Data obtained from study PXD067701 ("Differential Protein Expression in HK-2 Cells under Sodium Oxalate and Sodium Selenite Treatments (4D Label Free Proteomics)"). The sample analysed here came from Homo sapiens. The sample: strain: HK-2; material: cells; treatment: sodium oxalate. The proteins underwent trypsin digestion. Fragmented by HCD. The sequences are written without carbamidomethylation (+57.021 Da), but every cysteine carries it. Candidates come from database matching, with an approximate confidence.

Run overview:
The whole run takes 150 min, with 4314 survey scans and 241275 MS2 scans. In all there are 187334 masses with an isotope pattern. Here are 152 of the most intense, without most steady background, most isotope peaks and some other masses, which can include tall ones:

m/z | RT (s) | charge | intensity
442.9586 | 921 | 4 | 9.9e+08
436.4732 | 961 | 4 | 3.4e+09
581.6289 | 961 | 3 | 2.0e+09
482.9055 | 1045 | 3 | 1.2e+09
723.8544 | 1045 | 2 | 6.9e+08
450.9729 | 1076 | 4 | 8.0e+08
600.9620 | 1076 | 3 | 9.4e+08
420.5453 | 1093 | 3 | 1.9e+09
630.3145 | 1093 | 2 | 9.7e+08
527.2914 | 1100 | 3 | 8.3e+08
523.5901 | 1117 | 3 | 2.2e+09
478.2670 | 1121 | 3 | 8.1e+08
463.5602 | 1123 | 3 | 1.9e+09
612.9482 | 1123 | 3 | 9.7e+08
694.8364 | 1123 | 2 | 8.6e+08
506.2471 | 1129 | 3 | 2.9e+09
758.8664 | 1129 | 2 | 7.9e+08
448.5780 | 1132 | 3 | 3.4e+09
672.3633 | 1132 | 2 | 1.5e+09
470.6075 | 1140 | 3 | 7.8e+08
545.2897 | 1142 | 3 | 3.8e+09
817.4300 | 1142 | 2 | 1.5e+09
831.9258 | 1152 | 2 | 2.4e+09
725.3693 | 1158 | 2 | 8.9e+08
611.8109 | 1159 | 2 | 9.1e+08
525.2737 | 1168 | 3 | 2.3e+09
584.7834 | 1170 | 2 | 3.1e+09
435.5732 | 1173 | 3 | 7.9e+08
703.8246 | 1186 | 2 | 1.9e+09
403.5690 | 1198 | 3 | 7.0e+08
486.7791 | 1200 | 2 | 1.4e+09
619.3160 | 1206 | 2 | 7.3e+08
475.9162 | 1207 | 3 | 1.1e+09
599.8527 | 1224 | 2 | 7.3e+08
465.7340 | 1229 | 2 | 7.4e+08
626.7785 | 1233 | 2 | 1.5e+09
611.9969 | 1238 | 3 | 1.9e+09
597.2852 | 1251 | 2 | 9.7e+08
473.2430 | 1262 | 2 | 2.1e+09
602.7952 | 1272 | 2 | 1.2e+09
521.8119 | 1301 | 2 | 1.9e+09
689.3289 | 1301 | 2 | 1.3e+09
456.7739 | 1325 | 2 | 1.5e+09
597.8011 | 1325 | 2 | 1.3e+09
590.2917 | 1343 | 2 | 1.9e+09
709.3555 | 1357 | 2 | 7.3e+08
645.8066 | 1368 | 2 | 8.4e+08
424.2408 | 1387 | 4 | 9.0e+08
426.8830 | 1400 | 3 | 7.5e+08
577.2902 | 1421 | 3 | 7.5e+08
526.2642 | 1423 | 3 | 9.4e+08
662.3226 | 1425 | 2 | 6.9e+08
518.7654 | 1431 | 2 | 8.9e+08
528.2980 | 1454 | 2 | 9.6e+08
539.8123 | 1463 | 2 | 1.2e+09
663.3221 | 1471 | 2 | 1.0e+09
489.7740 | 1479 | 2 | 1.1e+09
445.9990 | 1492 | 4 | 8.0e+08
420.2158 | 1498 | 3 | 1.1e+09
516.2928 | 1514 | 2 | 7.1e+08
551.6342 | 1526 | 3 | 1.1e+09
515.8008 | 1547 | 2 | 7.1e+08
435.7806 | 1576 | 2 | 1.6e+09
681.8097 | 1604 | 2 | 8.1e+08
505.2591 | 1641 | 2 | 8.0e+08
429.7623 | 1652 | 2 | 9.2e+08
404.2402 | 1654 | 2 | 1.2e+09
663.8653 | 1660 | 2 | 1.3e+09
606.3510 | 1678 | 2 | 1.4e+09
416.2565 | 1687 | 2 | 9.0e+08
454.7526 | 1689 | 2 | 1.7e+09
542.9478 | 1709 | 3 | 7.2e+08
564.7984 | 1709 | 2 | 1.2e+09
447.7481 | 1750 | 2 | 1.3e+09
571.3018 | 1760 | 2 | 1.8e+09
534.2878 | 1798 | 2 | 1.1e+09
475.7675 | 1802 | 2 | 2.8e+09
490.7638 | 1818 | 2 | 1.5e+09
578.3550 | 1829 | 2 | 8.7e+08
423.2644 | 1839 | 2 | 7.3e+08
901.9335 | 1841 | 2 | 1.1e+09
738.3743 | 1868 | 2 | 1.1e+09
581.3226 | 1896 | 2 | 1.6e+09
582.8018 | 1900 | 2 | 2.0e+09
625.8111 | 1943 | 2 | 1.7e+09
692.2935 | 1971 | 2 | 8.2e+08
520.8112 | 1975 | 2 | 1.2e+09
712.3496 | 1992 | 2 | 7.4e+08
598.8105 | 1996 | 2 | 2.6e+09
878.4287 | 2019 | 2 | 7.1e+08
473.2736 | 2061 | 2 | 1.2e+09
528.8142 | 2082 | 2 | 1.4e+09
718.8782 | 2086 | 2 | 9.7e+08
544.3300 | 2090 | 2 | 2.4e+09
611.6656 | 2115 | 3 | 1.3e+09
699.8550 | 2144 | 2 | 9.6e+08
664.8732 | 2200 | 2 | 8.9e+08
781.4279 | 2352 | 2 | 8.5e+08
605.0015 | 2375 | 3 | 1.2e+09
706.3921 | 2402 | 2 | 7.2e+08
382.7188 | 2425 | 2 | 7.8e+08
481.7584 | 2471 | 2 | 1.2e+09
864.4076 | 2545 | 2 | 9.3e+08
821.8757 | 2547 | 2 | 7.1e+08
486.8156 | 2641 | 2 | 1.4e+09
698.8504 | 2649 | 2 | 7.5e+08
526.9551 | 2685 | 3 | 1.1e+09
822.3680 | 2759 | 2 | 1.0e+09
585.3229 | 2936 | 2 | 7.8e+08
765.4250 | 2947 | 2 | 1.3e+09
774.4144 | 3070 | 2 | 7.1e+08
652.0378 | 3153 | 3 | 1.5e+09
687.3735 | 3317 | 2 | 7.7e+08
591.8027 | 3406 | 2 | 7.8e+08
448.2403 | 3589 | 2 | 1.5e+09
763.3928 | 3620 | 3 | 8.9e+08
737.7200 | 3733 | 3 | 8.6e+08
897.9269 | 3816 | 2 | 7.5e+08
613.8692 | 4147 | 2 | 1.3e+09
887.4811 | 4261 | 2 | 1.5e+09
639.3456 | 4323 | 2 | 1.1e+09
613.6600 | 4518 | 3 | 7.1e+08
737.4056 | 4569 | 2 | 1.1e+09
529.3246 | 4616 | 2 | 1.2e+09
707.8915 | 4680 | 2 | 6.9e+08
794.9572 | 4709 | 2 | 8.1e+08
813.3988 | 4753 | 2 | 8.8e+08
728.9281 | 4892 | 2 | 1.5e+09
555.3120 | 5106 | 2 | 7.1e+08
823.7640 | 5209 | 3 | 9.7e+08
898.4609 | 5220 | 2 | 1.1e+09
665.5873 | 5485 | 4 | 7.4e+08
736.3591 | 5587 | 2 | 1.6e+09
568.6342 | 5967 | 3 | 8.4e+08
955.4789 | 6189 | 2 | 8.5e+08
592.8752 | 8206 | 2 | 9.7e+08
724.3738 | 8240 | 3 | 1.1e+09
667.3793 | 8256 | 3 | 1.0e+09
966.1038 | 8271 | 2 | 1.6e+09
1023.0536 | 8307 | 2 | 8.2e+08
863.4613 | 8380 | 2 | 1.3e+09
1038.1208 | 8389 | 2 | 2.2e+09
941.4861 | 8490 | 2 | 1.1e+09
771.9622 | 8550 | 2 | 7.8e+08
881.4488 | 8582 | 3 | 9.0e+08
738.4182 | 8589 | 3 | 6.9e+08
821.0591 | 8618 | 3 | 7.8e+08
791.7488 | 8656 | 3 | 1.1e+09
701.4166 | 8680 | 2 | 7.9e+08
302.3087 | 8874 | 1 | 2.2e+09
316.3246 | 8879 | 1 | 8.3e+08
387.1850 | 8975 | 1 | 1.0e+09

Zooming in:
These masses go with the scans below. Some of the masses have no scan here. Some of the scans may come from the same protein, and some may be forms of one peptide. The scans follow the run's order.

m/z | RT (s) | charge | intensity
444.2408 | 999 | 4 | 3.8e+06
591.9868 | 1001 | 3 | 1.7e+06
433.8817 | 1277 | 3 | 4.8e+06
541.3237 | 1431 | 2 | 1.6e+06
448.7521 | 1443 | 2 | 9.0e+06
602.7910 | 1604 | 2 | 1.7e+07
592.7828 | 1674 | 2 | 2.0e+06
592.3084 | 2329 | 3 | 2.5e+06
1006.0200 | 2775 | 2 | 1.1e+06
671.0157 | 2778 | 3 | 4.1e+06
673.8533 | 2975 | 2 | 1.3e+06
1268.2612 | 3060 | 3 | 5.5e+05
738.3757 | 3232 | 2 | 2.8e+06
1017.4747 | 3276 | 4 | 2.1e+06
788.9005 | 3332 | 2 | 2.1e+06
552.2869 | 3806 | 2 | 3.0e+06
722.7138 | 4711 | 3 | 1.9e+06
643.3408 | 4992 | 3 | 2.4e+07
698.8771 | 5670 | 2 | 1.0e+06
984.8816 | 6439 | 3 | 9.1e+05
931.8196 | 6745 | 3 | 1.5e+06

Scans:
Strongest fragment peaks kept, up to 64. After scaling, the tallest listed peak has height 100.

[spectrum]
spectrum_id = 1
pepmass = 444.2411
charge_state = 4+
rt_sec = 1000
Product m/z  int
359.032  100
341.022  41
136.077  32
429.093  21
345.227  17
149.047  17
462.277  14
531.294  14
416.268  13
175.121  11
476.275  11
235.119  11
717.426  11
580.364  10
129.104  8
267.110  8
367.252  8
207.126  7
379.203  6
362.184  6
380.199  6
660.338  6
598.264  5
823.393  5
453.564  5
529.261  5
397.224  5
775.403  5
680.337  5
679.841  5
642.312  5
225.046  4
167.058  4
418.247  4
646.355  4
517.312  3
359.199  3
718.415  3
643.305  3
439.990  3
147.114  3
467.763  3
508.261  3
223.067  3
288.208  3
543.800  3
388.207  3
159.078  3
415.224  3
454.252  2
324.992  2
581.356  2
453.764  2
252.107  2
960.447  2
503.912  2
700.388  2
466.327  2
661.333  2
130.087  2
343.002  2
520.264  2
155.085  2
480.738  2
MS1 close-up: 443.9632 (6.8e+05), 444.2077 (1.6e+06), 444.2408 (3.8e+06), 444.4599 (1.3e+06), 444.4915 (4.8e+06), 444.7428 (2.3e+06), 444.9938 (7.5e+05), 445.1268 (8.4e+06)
Marked peaks: 175.12 (y1) | 288.21 (y2) | 345.23 (y3) | 416.27 (y4) | 531.29 (y5) | 660.34 (y6) | 823.39 (y7) | 480.74 (y8 2+) | 529.26 (y9 2+) | 367.25 (b3) | 466.33 (b4) | 580.36 (b5) | 717.43 (b6) | 476.28 (b8 2+) | 415.22 (b10 3+) | 679.84 (b11 2+) | 453.56 (b11 3+) | 643.31 (y6-NH3) | 520.26 (y9-H2O 2+) | 700.39 (b6-NH3) | 467.76 (b8-NH3 2+) | 439.99 (p-NH3 4+) | 136.08 (imm(Y)) | 680.34 (b11 2+ isotope)
Possible identities: {"RPIVNHPHYEDAGLR": 0.99}
Source protein: Protein C-mannosyl-transferase DPY19L1 (DPY19L1, Q2PZI1)

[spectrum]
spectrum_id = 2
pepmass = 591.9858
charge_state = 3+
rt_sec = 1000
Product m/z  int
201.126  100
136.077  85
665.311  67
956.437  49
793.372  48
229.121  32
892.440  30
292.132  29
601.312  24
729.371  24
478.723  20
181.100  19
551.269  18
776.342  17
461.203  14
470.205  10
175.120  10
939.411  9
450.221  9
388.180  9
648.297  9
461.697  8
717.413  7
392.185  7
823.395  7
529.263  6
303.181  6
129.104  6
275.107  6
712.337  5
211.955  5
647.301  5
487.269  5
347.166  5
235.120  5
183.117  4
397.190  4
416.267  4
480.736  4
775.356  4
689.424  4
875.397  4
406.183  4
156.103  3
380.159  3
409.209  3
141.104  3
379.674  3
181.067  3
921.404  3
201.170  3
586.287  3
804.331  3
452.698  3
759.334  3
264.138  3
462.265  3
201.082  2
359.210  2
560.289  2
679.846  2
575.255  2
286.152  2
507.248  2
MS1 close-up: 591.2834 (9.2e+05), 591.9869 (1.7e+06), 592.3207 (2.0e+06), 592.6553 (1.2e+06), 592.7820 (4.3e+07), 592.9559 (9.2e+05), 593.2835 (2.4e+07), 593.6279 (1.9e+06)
The same neutral mass and time as scan 1, whose b6, b11 2+, y4, y7, y8 2+ and y9 2+ recur. So this is probably the same peptide, though this scan can't settle it alone.
Marked peaks: nothing assigned
Possible identities: no reliable match

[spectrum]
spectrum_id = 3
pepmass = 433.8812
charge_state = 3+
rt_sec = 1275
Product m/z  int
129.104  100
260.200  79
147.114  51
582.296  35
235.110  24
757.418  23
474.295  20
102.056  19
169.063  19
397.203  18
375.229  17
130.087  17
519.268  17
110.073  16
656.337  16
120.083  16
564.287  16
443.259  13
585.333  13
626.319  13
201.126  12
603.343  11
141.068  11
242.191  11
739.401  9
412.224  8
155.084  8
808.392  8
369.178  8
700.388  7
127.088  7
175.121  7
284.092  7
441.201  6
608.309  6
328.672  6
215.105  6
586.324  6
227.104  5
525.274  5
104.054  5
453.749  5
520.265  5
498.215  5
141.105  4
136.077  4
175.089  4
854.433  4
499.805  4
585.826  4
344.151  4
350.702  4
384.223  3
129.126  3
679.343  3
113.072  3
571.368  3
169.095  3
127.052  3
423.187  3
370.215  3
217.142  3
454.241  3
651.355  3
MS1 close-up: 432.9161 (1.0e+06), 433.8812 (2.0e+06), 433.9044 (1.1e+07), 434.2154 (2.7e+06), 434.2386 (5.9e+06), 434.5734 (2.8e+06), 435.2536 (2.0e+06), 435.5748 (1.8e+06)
Marked peaks: 175.12 (y1) | 656.34 (y5) | 328.67 (y5 2+) | 397.20 (y6 2+) | 453.75 (y7 2+) | 235.11 (a2) | 104.05 (imm(M)) | 110.07 (imm(H)) | 120.08 (imm(F))
Possible identities: {"DFMLHHCIAR": 0.80}
Source protein: Bcl-2 homologous antagonist/killer (BAK1, Q16611), if the peptide is right

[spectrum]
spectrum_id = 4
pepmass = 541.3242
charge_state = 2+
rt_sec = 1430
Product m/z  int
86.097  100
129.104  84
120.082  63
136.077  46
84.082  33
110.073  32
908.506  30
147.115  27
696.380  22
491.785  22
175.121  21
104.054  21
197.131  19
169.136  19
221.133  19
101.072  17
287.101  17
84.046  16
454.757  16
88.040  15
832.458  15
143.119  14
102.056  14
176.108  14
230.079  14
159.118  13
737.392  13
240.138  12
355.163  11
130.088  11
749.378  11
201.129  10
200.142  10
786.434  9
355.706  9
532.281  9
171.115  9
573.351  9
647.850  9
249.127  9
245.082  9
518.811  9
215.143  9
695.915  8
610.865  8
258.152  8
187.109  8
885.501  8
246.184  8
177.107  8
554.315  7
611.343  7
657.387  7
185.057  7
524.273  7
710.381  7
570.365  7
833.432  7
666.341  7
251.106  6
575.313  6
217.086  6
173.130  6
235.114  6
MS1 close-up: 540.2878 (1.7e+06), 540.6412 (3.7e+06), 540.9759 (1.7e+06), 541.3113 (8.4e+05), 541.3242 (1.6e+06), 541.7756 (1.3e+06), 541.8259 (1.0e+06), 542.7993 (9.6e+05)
Marked peaks: 246.18 (y2) | 570.37 (y5) | 657.39 (y6) | 786.43 (y7) | 885.50 (y8) | 491.79 (y9 2+) | 197.13 (b2) | 169.14 (a2) | 84.05 (imm(E-H2O)) | 84.08 (imm(K-NH3)) | 101.07 (imm(Q)) | 102.06 (imm(E))
Possible identities: {"VPVESPVQKV": 0.90}
Source protein: Adenosine 3'-phospho 5'-phosphosulfate transporter 1 (SLC35B2, Q8TB61)

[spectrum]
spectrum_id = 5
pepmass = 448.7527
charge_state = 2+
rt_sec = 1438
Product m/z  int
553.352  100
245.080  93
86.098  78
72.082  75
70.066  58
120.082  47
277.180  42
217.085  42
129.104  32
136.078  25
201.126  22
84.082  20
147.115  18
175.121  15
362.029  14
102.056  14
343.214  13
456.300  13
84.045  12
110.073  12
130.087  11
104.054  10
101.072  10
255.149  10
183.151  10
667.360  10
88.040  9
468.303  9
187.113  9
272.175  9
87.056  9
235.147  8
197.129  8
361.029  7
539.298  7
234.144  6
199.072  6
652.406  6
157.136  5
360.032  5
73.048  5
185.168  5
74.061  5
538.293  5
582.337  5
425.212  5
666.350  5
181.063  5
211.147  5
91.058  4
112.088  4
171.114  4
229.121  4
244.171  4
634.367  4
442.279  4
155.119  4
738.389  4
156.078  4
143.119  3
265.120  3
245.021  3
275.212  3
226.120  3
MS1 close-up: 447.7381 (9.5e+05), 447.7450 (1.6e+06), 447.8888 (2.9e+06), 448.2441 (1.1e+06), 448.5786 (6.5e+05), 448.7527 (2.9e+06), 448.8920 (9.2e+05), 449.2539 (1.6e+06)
Marked peaks: 175.12 (y1) | 272.18 (y2) | 343.21 (y3) | 456.30 (y4) | 553.35 (y5) | 277.18 (y5 2+) | 245.08 (b2) | 255.15 (y2-NH3) | 88.04 (a1) | 217.09 (a2) | 183.15 (internal-PL-CO) | 197.13 (internal-VP) | 201.13 (internal-EV-CO) | 211.15 (internal-PL) | 229.12 (internal-EV) | 70.07 (imm(P)) | 72.08 (imm(V)) | 84.05 (imm(E-H2O)) | 86.10 (imm(L/I)) | 102.06 (imm(E)) | 112.09 (imm(R-NH3))
Possible identities: {"DEVPLAPR": 0.99}
Source protein: Adenosine 3'-phospho 5'-phosphosulfate transporter 1 (SLC35B2, Q8TB61)

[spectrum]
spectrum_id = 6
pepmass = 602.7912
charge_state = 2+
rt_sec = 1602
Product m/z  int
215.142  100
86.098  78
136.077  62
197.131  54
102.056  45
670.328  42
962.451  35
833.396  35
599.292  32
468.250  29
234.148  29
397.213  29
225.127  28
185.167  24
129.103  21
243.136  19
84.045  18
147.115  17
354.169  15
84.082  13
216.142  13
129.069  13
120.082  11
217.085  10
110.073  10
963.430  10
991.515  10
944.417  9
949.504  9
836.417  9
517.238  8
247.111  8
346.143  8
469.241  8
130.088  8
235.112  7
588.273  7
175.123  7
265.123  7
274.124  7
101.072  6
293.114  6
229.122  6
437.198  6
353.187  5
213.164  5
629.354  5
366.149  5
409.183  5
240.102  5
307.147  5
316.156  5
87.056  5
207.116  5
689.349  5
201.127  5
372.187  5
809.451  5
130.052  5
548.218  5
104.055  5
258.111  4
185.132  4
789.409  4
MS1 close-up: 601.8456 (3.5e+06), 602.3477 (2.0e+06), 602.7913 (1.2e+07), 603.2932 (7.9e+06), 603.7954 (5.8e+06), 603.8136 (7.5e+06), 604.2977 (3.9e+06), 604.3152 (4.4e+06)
Marked peaks: 147.12 (y1) | 234.15 (y2) | 397.21 (y3) | 468.25 (y4) | 599.29 (y5) | 670.33 (y6) | 833.40 (y7) | 243.14 (b2) | 129.10 (y1-H2O) | 130.09 (y1-NH3) | 225.13 (b2-H2O) | 354.17 (b3-H2O) | 517.24 (b4-H2O) | 588.27 (b5-H2O) | 102.06 (a1) | 215.14 (a2) | 207.12 (internal-YA-CO) | 235.11 (internal-YA) | 265.12 (internal-EY-CO) | 274.12 (internal-AMA) | 293.11 (internal-EY) | 366.15 (internal-YAM) | 84.05 (imm(E-H2O)) | 84.08 (imm(K-NH3)) | 86.10 (imm(L/I)) | 104.06 (imm(M)) | 136.08 (imm(Y))
Possible identities: {"EIEYAMAYSK": 0.99}
Source protein: Myeloid-derived growth factor (MYDGF, Q969H8)

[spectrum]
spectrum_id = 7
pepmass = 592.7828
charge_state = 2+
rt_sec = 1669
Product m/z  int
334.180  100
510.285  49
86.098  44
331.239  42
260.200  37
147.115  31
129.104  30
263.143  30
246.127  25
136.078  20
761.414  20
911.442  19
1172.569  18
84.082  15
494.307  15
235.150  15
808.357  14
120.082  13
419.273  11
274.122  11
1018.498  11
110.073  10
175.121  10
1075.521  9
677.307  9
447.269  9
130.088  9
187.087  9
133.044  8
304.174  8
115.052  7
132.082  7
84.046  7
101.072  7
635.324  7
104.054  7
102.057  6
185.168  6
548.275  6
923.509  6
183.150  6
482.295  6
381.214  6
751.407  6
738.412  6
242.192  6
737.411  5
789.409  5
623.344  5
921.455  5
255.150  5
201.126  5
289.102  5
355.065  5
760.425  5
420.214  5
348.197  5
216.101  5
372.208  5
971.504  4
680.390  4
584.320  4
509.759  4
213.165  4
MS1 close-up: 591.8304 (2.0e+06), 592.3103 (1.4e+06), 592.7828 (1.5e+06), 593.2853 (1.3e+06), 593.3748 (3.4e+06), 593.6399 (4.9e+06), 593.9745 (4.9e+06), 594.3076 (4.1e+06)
Marked peaks: 147.12 (y1) | 260.20 (y2) | 331.24 (y3) | 623.34 (y5) | 751.41 (y6) | 911.44 (y7) | 274.12 (b2) | 129.10 (y1-H2O) | 130.09 (y1-NH3) | 246.13 (a2) | 84.05 (imm(E-H2O)) | 84.08 (imm(K-NH3)) | 86.10 (imm(L/I)) | 101.07 (imm(Q)) | 102.06 (imm(E)) | 133.04 (imm(C(cam))) | 136.08 (imm(Y))
Possible identities: {"SWCQYEALK": 0.98}
Source protein: Adenosine 3'-phospho 5'-phosphosulfate transporter 1 (SLC35B2, Q8TB61)

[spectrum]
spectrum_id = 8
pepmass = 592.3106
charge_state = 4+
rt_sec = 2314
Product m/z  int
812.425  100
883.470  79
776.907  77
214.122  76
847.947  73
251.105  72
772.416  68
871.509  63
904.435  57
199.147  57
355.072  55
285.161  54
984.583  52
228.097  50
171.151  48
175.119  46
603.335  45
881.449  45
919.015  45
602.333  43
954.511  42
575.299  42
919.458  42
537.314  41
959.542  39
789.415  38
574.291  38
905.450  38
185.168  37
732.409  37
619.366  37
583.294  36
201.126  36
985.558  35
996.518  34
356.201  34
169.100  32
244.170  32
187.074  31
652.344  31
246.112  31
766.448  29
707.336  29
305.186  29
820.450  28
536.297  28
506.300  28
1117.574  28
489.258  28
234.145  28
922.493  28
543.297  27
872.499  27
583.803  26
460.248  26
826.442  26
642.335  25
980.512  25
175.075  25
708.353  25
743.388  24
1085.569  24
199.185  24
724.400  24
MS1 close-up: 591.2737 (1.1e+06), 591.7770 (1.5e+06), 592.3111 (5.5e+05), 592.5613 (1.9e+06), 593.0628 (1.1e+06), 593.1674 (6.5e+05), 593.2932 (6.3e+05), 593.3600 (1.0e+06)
Marked peaks: 537.31 (y5) | 652.34 (y6) | 881.45 (y8) | 980.51 (y9) | 1117.57 (y10) | 776.91 (y14 2+) | 812.43 (y15 2+) | 847.95 (y16 2+) | 883.47 (y17 2+) | 954.51 (y19 2+) | 175.08 (b2) | 246.11 (b3) | 743.39 (b17 2+) | 228.10 (b3-H2O) | 583.29 (b8-H2O) | 789.42 (p 3+) | 214.12 (internal-AAA) | 285.16 (internal-AAAA)
Possible identities: {"SSAAAAAAAAAGQIHHVTQN(deam)GGLYK": 0.90}
Source protein: Serine palmitoyltransferase 2 (SPTLC2, O15270)

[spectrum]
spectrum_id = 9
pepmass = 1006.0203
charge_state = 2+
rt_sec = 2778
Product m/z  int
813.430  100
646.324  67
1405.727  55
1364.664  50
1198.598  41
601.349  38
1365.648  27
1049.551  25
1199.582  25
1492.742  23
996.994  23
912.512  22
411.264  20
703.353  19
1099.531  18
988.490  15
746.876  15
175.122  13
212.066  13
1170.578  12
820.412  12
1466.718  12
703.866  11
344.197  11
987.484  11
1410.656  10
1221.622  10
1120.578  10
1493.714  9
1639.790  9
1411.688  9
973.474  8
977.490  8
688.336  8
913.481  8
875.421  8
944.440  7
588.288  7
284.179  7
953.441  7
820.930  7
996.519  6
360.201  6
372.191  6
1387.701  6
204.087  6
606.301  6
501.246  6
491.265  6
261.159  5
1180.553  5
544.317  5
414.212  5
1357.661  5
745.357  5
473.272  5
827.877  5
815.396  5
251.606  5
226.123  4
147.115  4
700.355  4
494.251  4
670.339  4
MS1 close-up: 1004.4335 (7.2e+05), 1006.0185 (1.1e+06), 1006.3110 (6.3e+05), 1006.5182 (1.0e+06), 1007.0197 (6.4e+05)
Marked peaks: 175.12 (y1) | 360.20 (y3) | 544.32 (y5) | 601.35 (y6) | 813.43 (y8) | 1049.55 (y10) | 1120.58 (y11) | 1221.62 (y12) | 1405.73 (y14) | 1492.74 (y15) | 746.88 (y15 2+) | 1639.79 (y16) | 820.41 (y16 2+) | 977.49 (y20 2+) | 372.19 (b5) | 703.35 (b8) | 1099.53 (b12) | 1198.60 (b13) | 1410.66 (b15) | 646.32 (y13-NH3 2+) | 1387.70 (y14-H2O) | 501.25 (b6-H2O) | 588.29 (b7-H2O) | 944.44 (b11-H2O) | 1180.55 (b13-H2O) | 344.20 (a5) | 996.99 (p-H2O 2+) | 261.16 (internal-LF)
Possible identities: {"GSGGLFSPSTAHVPDGALGQR": 0.99}
Source protein: 182 kDa tankyrase-1-binding protein (TNKS1BP1, Q9C0C2)

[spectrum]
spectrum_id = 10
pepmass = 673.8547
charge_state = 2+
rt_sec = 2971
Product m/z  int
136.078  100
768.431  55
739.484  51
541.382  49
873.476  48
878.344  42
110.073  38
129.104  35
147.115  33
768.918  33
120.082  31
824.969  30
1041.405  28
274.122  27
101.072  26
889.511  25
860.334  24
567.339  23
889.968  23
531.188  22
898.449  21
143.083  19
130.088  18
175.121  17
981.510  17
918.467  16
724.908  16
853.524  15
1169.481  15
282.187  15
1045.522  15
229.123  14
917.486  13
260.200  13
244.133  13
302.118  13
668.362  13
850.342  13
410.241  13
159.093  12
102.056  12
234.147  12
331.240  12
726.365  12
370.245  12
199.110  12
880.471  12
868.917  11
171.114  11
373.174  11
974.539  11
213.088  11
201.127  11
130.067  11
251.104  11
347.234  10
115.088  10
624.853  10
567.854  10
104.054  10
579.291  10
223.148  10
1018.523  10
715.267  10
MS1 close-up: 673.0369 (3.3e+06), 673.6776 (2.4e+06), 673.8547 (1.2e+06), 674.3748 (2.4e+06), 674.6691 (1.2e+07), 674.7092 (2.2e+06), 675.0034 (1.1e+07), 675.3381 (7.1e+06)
Marked peaks: 147.12 (y1) | 260.20 (y2) | 331.24 (y3) | 873.48 (y7) | 143.08 (b2) | 373.17 (b4) | 129.10 (y1-H2O) | 130.09 (y1-NH3) | 115.09 (a2) | 244.13 (a3) | 101.07 (imm(Q)) | 102.06 (imm(E)) | 104.05 (imm(M)) | 159.09 (imm(W))
Possible identities: {"AAETTPMWQALK": 0.85}
Source protein: Adenosine 3'-phospho 5'-phosphosulfate transporter 1 (SLC35B2, Q8TB61)

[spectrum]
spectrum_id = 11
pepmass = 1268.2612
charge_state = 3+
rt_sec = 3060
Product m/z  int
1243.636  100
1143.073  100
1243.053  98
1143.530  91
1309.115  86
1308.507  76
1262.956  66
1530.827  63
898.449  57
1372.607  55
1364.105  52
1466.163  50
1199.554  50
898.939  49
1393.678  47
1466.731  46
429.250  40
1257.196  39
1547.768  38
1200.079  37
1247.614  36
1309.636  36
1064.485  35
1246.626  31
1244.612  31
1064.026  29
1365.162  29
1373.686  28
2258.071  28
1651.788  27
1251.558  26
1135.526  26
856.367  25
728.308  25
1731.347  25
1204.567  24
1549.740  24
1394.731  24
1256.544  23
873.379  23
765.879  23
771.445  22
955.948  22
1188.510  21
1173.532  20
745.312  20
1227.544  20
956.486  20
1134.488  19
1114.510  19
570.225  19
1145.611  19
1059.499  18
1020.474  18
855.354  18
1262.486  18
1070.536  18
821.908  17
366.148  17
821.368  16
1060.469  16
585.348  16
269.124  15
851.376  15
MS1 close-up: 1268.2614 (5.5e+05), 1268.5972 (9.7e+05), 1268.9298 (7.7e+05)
Marked peaks: 429.25 (y4) | 585.35 (y5) | 1145.61 (y9) | 1246.63 (y10) | 1393.68 (y11) | 765.88 (y12 2+) | 898.45 (y14 2+) | 955.95 (y15 2+) | 1020.47 (y16 2+) | 1114.51 (y18 2+) | 1199.55 (y20 2+) | 1372.61 (y23 2+) | 745.31 (b8) | 873.38 (b9) | 1364.11 (y23-NH3 2+) | 269.12 (b3-H2O) | 855.35 (b9-H2O)
Possible identities: {"ASQGGTNEQWQMSLGTSEDHQHFTCTIWRPQGK": 0.90}
Source protein: Myeloid-derived growth factor (MYDGF, Q969H8)

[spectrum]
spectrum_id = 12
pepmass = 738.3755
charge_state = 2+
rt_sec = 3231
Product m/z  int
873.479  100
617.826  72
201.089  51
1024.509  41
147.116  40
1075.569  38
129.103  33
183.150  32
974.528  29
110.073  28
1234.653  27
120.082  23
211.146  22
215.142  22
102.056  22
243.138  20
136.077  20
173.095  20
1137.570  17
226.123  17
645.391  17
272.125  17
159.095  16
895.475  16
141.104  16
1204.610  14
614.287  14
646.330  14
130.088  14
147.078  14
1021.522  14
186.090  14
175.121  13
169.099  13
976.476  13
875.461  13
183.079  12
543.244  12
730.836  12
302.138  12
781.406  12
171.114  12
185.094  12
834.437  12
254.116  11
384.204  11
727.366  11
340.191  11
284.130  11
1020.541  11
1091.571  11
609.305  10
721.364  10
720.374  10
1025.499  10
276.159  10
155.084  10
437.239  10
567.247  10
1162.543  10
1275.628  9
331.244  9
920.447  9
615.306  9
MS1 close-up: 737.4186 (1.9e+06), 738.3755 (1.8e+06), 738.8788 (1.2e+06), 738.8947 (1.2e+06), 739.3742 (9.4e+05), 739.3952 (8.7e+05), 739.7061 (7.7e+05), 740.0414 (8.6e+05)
Relative to scan 10, the neutral mass is about 129.04 Da heavier. The peaks in common include scan 10's y1 and y7. Moved by the same mass: that scan's b2 to 272.13 (b3 here).
Marked peaks: 147.12 (y1) | 873.48 (y7) | 437.24 (y7 2+) | 974.53 (y8) | 1075.57 (y9) | 1204.61 (y10) | 1275.63 (y11) | 201.09 (b2) | 272.13 (b3) | 129.10 (y1-H2O) | 130.09 (y1-NH3) | 183.08 (b2-H2O) | 254.12 (b3-H2O) | 102.06 (a1) | 173.10 (a2) | 302.14 (internal-AET) | 543.24 (internal-PMWQ) | 727.37 (internal-PMWQAL) | 159.10 (imm(W))
Possible identities: {"EAAETTPMWQALK": 0.99}
Source protein: Adenosine 3'-phospho 5'-phosphosulfate transporter 1 (SLC35B2, Q8TB61)

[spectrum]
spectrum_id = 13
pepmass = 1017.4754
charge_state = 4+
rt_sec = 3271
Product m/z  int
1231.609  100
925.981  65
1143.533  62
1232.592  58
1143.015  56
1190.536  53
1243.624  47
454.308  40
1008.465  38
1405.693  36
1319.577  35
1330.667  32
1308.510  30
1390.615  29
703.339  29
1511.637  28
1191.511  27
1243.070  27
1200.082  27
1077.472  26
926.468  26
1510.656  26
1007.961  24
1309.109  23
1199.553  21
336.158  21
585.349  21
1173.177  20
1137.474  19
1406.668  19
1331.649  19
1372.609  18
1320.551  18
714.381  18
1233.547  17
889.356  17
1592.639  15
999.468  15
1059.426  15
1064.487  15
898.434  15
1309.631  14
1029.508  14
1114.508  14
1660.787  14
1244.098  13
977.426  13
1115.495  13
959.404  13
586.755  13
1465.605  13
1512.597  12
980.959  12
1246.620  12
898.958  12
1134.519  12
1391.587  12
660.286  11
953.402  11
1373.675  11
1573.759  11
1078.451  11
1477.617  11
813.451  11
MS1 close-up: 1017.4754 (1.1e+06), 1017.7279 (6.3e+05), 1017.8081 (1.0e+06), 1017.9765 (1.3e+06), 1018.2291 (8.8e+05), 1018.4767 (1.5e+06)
Compared with scan 11, the neutral mass is about 264.11 Da heavier. Shared peaks include scan 11's y5, y10, y14 2+, y18 2+, y20 2+ and y23 2+. Shifted by that mass: that scan's b9 to 1137.47 (b11 here).
Marked peaks: 585.35 (y5) | 1246.62 (y10) | 898.43 (y14 2+) | 1114.51 (y18 2+) | 1143.02 (y19 2+) | 1199.55 (y20 2+) | 1243.07 (y21 2+) | 1372.61 (y23 2+) | 977.43 (y24 3+) | 336.16 (b3) | 1137.47 (b11) | 1134.52 (y19-NH3 2+) | 1190.54 (y20-H2O 2+)
Possible identities: {"TYASQGGTNEQWQMSLGTSEDHQHFTCTIWRPQGK": 0.90}
Source protein: Myeloid-derived growth factor (MYDGF, Q969H8)

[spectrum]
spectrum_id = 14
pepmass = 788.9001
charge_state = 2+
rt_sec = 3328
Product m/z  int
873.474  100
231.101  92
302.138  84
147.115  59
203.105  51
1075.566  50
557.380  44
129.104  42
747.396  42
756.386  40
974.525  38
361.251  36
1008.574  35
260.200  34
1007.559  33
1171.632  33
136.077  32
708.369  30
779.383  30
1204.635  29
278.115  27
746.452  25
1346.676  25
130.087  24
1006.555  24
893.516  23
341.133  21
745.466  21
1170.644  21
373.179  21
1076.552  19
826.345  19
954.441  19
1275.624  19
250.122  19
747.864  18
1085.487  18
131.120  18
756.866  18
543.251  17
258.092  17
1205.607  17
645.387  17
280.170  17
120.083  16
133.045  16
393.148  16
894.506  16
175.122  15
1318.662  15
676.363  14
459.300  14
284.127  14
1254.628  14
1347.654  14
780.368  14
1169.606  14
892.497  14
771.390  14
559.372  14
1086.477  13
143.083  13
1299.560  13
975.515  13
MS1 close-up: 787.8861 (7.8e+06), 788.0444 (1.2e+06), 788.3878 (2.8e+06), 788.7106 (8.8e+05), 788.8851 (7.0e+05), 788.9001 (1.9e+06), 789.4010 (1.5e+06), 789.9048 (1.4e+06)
Relative to scan 12, the neutral mass is about 101.05 Da heavier. The peaks in common include scan 12's y1, y7, y8, y9 and y10. Shifted by that mass: that scan's b2 to 302.14 (b3 here), b3 to 373.18 (b4 here).
Marked peaks: 147.12 (y1) | 260.20 (y2) | 459.30 (y4) | 645.39 (y5) | 873.47 (y7) | 974.53 (y8) | 1075.57 (y9) | 1204.64 (y10) | 1346.68 (y12) | 231.10 (b2) | 302.14 (b3) | 373.18 (b4) | 129.10 (y1-H2O) | 130.09 (y1-NH3) | 284.13 (b3-H2O) | 203.11 (a2)
Possible identities: {"TEAAETTPMWQALK": 0.99}
Source protein: Adenosine 3'-phospho 5'-phosphosulfate transporter 1 (SLC35B2, Q8TB61)

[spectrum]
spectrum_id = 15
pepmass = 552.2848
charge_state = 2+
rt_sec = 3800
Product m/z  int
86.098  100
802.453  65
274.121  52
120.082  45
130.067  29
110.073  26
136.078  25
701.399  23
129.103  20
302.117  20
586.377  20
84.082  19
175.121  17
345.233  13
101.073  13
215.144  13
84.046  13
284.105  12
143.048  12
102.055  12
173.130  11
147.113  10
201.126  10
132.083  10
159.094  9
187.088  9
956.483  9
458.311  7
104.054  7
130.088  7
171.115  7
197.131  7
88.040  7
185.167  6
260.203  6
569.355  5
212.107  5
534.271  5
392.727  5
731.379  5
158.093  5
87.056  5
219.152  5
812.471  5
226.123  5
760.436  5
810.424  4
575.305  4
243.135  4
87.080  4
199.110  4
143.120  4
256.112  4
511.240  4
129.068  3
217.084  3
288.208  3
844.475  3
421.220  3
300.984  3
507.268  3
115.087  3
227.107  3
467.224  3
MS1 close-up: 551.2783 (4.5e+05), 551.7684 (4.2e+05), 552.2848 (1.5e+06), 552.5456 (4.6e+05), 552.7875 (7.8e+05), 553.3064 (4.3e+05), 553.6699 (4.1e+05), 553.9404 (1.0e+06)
Marked peaks: 175.12 (y1) | 288.21 (y2) | 345.23 (y3) | 458.31 (y4) | 586.38 (y5) | 701.40 (y6) | 802.45 (y7) | 302.12 (b2) | 158.09 (y1-NH3) | 569.36 (y5-NH3) | 392.73 (y7-H2O 2+) | 284.11 (b2-H2O) | 88.04 (a1) | 274.12 (a2) | 143.12 (internal-LG-CO) | 171.12 (internal-LG) | 217.08 (internal-TD) | 84.05 (imm(Q-NH3)) | 86.10 (imm(L/I)) | 101.07 (imm(Q)) | 159.09 (imm(W))
Possible identities: {"DWTDQLGLR": 0.99}
Source protein: 182 kDa tankyrase-1-binding protein (TNKS1BP1, Q9C0C2)

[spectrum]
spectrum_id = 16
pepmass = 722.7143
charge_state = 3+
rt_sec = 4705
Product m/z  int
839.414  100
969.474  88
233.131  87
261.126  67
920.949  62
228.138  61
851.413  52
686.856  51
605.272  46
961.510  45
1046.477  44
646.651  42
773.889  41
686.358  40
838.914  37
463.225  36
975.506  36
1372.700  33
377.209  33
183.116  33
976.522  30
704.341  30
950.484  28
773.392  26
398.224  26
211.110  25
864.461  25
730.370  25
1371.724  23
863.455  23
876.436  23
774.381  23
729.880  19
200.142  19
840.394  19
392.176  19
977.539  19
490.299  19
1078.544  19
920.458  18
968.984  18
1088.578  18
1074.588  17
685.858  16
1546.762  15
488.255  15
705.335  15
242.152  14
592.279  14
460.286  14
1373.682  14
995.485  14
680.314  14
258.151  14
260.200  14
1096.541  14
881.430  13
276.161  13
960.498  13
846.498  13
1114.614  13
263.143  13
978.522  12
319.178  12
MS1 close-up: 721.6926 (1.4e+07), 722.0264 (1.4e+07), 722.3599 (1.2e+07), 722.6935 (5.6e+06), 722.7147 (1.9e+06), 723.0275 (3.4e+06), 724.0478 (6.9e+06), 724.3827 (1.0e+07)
Marked peaks: 319.18 (y3) | 605.27 (y6) | 704.34 (y7) | 851.41 (y8) | 950.48 (y9) | 1078.54 (y10) | 680.31 (b6) | 876.44 (b8) | 975.51 (b9) | 488.26 (b9 2+)
Possible identities: {"LEGHNEPVVLQVFVGNDSGR": 0.90}
Source protein: Nuclear factor of activated T-cells 5 (NFAT5, O94916)

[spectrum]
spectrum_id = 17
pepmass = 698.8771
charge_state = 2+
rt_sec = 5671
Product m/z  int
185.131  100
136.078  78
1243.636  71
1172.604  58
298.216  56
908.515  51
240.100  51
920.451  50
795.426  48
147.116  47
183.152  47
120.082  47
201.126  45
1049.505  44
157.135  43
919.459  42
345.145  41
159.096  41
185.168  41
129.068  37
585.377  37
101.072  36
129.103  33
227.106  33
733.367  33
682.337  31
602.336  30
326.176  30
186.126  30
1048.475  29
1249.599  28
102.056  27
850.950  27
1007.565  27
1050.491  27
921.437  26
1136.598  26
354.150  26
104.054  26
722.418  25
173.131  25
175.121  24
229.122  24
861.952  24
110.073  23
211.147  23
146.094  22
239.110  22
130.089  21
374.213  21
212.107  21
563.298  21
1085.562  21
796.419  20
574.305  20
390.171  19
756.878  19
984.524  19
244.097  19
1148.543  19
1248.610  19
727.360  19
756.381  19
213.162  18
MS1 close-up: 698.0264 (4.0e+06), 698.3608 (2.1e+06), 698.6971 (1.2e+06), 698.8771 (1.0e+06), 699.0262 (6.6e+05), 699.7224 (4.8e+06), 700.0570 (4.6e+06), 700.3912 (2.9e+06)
Marked peaks: 175.12 (y1) | 682.34 (y5) | 795.43 (y6) | 908.52 (y7) | 1007.57 (y8) | 390.17 (b3) | 602.34 (b5) | 102.06 (imm(E)) | 136.08 (imm(Y)) | 159.10 (imm(W))
Possible identities: {"YPEVILASWYR": 0.90}
Source protein: Protein C-mannosyl-transferase DPY19L1 (DPY19L1, Q2PZI1)

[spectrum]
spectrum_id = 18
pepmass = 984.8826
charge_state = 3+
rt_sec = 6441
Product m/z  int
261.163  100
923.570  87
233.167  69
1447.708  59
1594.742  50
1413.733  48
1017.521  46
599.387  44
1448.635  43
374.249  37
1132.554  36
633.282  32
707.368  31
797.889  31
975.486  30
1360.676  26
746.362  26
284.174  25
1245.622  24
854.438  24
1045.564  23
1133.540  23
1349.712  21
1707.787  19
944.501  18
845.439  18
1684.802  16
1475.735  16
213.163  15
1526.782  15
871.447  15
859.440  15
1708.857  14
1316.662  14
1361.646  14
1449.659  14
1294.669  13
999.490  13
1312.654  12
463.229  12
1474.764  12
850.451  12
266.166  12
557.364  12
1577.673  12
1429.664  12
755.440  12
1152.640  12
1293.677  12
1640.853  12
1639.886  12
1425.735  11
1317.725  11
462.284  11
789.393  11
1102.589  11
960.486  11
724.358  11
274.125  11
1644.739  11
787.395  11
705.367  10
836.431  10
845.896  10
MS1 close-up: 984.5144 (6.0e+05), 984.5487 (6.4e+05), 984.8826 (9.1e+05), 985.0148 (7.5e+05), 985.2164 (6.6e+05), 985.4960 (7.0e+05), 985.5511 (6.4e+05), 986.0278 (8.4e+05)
Marked peaks: 599.39 (y5) | 923.57 (y9) | 462.28 (y9 2+) | 1152.64 (y11) | 944.50 (b9) | 1045.56 (b10) | 1316.66 (b13) | 1413.73 (b14) | 707.37 (b14 2+) | 1526.78 (b15) | 1639.89 (b16) | 1294.67 (y12-H2O) | 1317.73 (y25-NH3 2+)
Possible identities: {"KDGSTLTLQTPSSPILCTQPAGVPEILK selected as M+1": 0.60}
Source protein: Nuclear factor of activated T-cells 5 (NFAT5, O94916), if the peptide is right

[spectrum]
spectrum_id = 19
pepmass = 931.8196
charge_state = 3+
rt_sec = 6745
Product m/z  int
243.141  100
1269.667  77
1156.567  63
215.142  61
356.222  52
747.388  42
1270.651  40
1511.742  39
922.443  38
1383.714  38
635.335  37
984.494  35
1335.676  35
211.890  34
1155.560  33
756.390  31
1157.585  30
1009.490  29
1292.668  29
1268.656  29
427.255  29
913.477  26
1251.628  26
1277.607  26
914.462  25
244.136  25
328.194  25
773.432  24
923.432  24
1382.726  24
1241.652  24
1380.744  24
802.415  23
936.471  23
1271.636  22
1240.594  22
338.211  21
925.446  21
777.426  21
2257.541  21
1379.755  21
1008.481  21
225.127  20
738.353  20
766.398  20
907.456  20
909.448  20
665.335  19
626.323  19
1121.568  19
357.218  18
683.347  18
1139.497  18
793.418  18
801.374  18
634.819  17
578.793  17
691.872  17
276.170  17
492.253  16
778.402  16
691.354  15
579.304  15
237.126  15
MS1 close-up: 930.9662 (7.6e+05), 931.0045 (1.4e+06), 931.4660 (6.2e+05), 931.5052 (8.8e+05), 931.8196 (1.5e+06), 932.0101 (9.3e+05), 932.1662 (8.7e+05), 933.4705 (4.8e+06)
Marked peaks: 1156.57 (y10) | 578.79 (y10 2+) | 1269.67 (y11) | 635.34 (y11 2+) | 1382.73 (y12) | 691.87 (y12 2+) | 907.46 (y16 2+) | 984.49 (y18 2+) | 922.44 (b10) | 1251.63 (y11-H2O) | 626.32 (y11-H2O 2+) | 683.35 (y12-NH3 2+) | 925.45 (p-H2O 3+)
Possible identities: {"GSDPSAPGRPGWTGSLLGDREEAARPR selected as M+1": 0.60}
Source protein: Matrix metalloproteinase-15 (MMP15, P51511), if the peptide is right

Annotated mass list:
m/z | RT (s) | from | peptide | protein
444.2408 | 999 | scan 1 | RPIVNHPHYEDAGLR | DPY19L1
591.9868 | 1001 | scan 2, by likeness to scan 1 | RPIVNHPHYEDAGLR | DPY19L1
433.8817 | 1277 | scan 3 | DFMLHHCIAR (uncertain) | BAK1, if the peptide is right
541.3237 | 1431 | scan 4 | VPVESPVQKV | SLC35B2
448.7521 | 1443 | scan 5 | DEVPLAPR | SLC35B2
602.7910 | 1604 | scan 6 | EIEYAMAYSK | MYDGF
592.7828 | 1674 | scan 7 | SWCQYEALK | SLC35B2
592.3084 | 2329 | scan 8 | SSAAAAAAAAAGQIHHVTQN(deam)GGLYK | SPTLC2
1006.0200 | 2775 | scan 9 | GSGGLFSPSTAHVPDGALGQR | TNKS1BP1
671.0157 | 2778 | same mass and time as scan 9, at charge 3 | GSGGLFSPSTAHVPDGALGQR | TNKS1BP1
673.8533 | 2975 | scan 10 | AAETTPMWQALK | SLC35B2
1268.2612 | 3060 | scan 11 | ASQGGTNEQWQMSLGTSEDHQHFTCTIWRPQGK | MYDGF
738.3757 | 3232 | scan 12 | EAAETTPMWQALK | SLC35B2
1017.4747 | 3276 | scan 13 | TYASQGGTNEQWQMSLGTSEDHQHFTCTIWRPQGK | MYDGF
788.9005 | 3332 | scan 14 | TEAAETTPMWQALK | SLC35B2
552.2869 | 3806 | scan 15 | DWTDQLGLR | TNKS1BP1
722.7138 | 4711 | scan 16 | LEGHNEPVVLQVFVGNDSGR | NFAT5
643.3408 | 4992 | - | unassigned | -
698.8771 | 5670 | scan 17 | YPEVILASWYR | DPY19L1
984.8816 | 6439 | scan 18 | KDGSTLTLQTPSSPILCTQPAGVPEILK selected as M+1 (uncertain) | NFAT5, if the peptide is right
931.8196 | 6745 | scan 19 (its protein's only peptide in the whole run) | GSDPSAPGRPGWTGSLLGDREEAARPR selected as M+1 (uncertain) | MMP15, if the peptide is right (rests on one peptide)

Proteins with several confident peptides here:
- Scans 1 and 17: 2 peptides of Protein C-mannosyl-transferase DPY19L1 (DPY19L1, Q2PZI1). These scans cover residues 108-118 and 568-582 of its 675 residues.
- Scans 4, 5, 7, 10, 12 and 14: 6 peptides of Adenosine 3'-phospho 5'-phosphosulfate transporter 1 (SLC35B2, Q8TB61). These scans cover residues 90-111, 197-205 and 423-432 of its 432 residues.
- Scans 6, 11 and 13: 3 peptides of Myeloid-derived growth factor (MYDGF, Q969H8). These scans cover residues 66-100 and 116-125 of its 173 residues.
- Scans 9 and 15: 2 peptides of 182 kDa tankyrase-1-binding protein (TNKS1BP1, Q9C0C2). These scans cover residues 1023-1043 and 1160-1168 of its 1729 residues.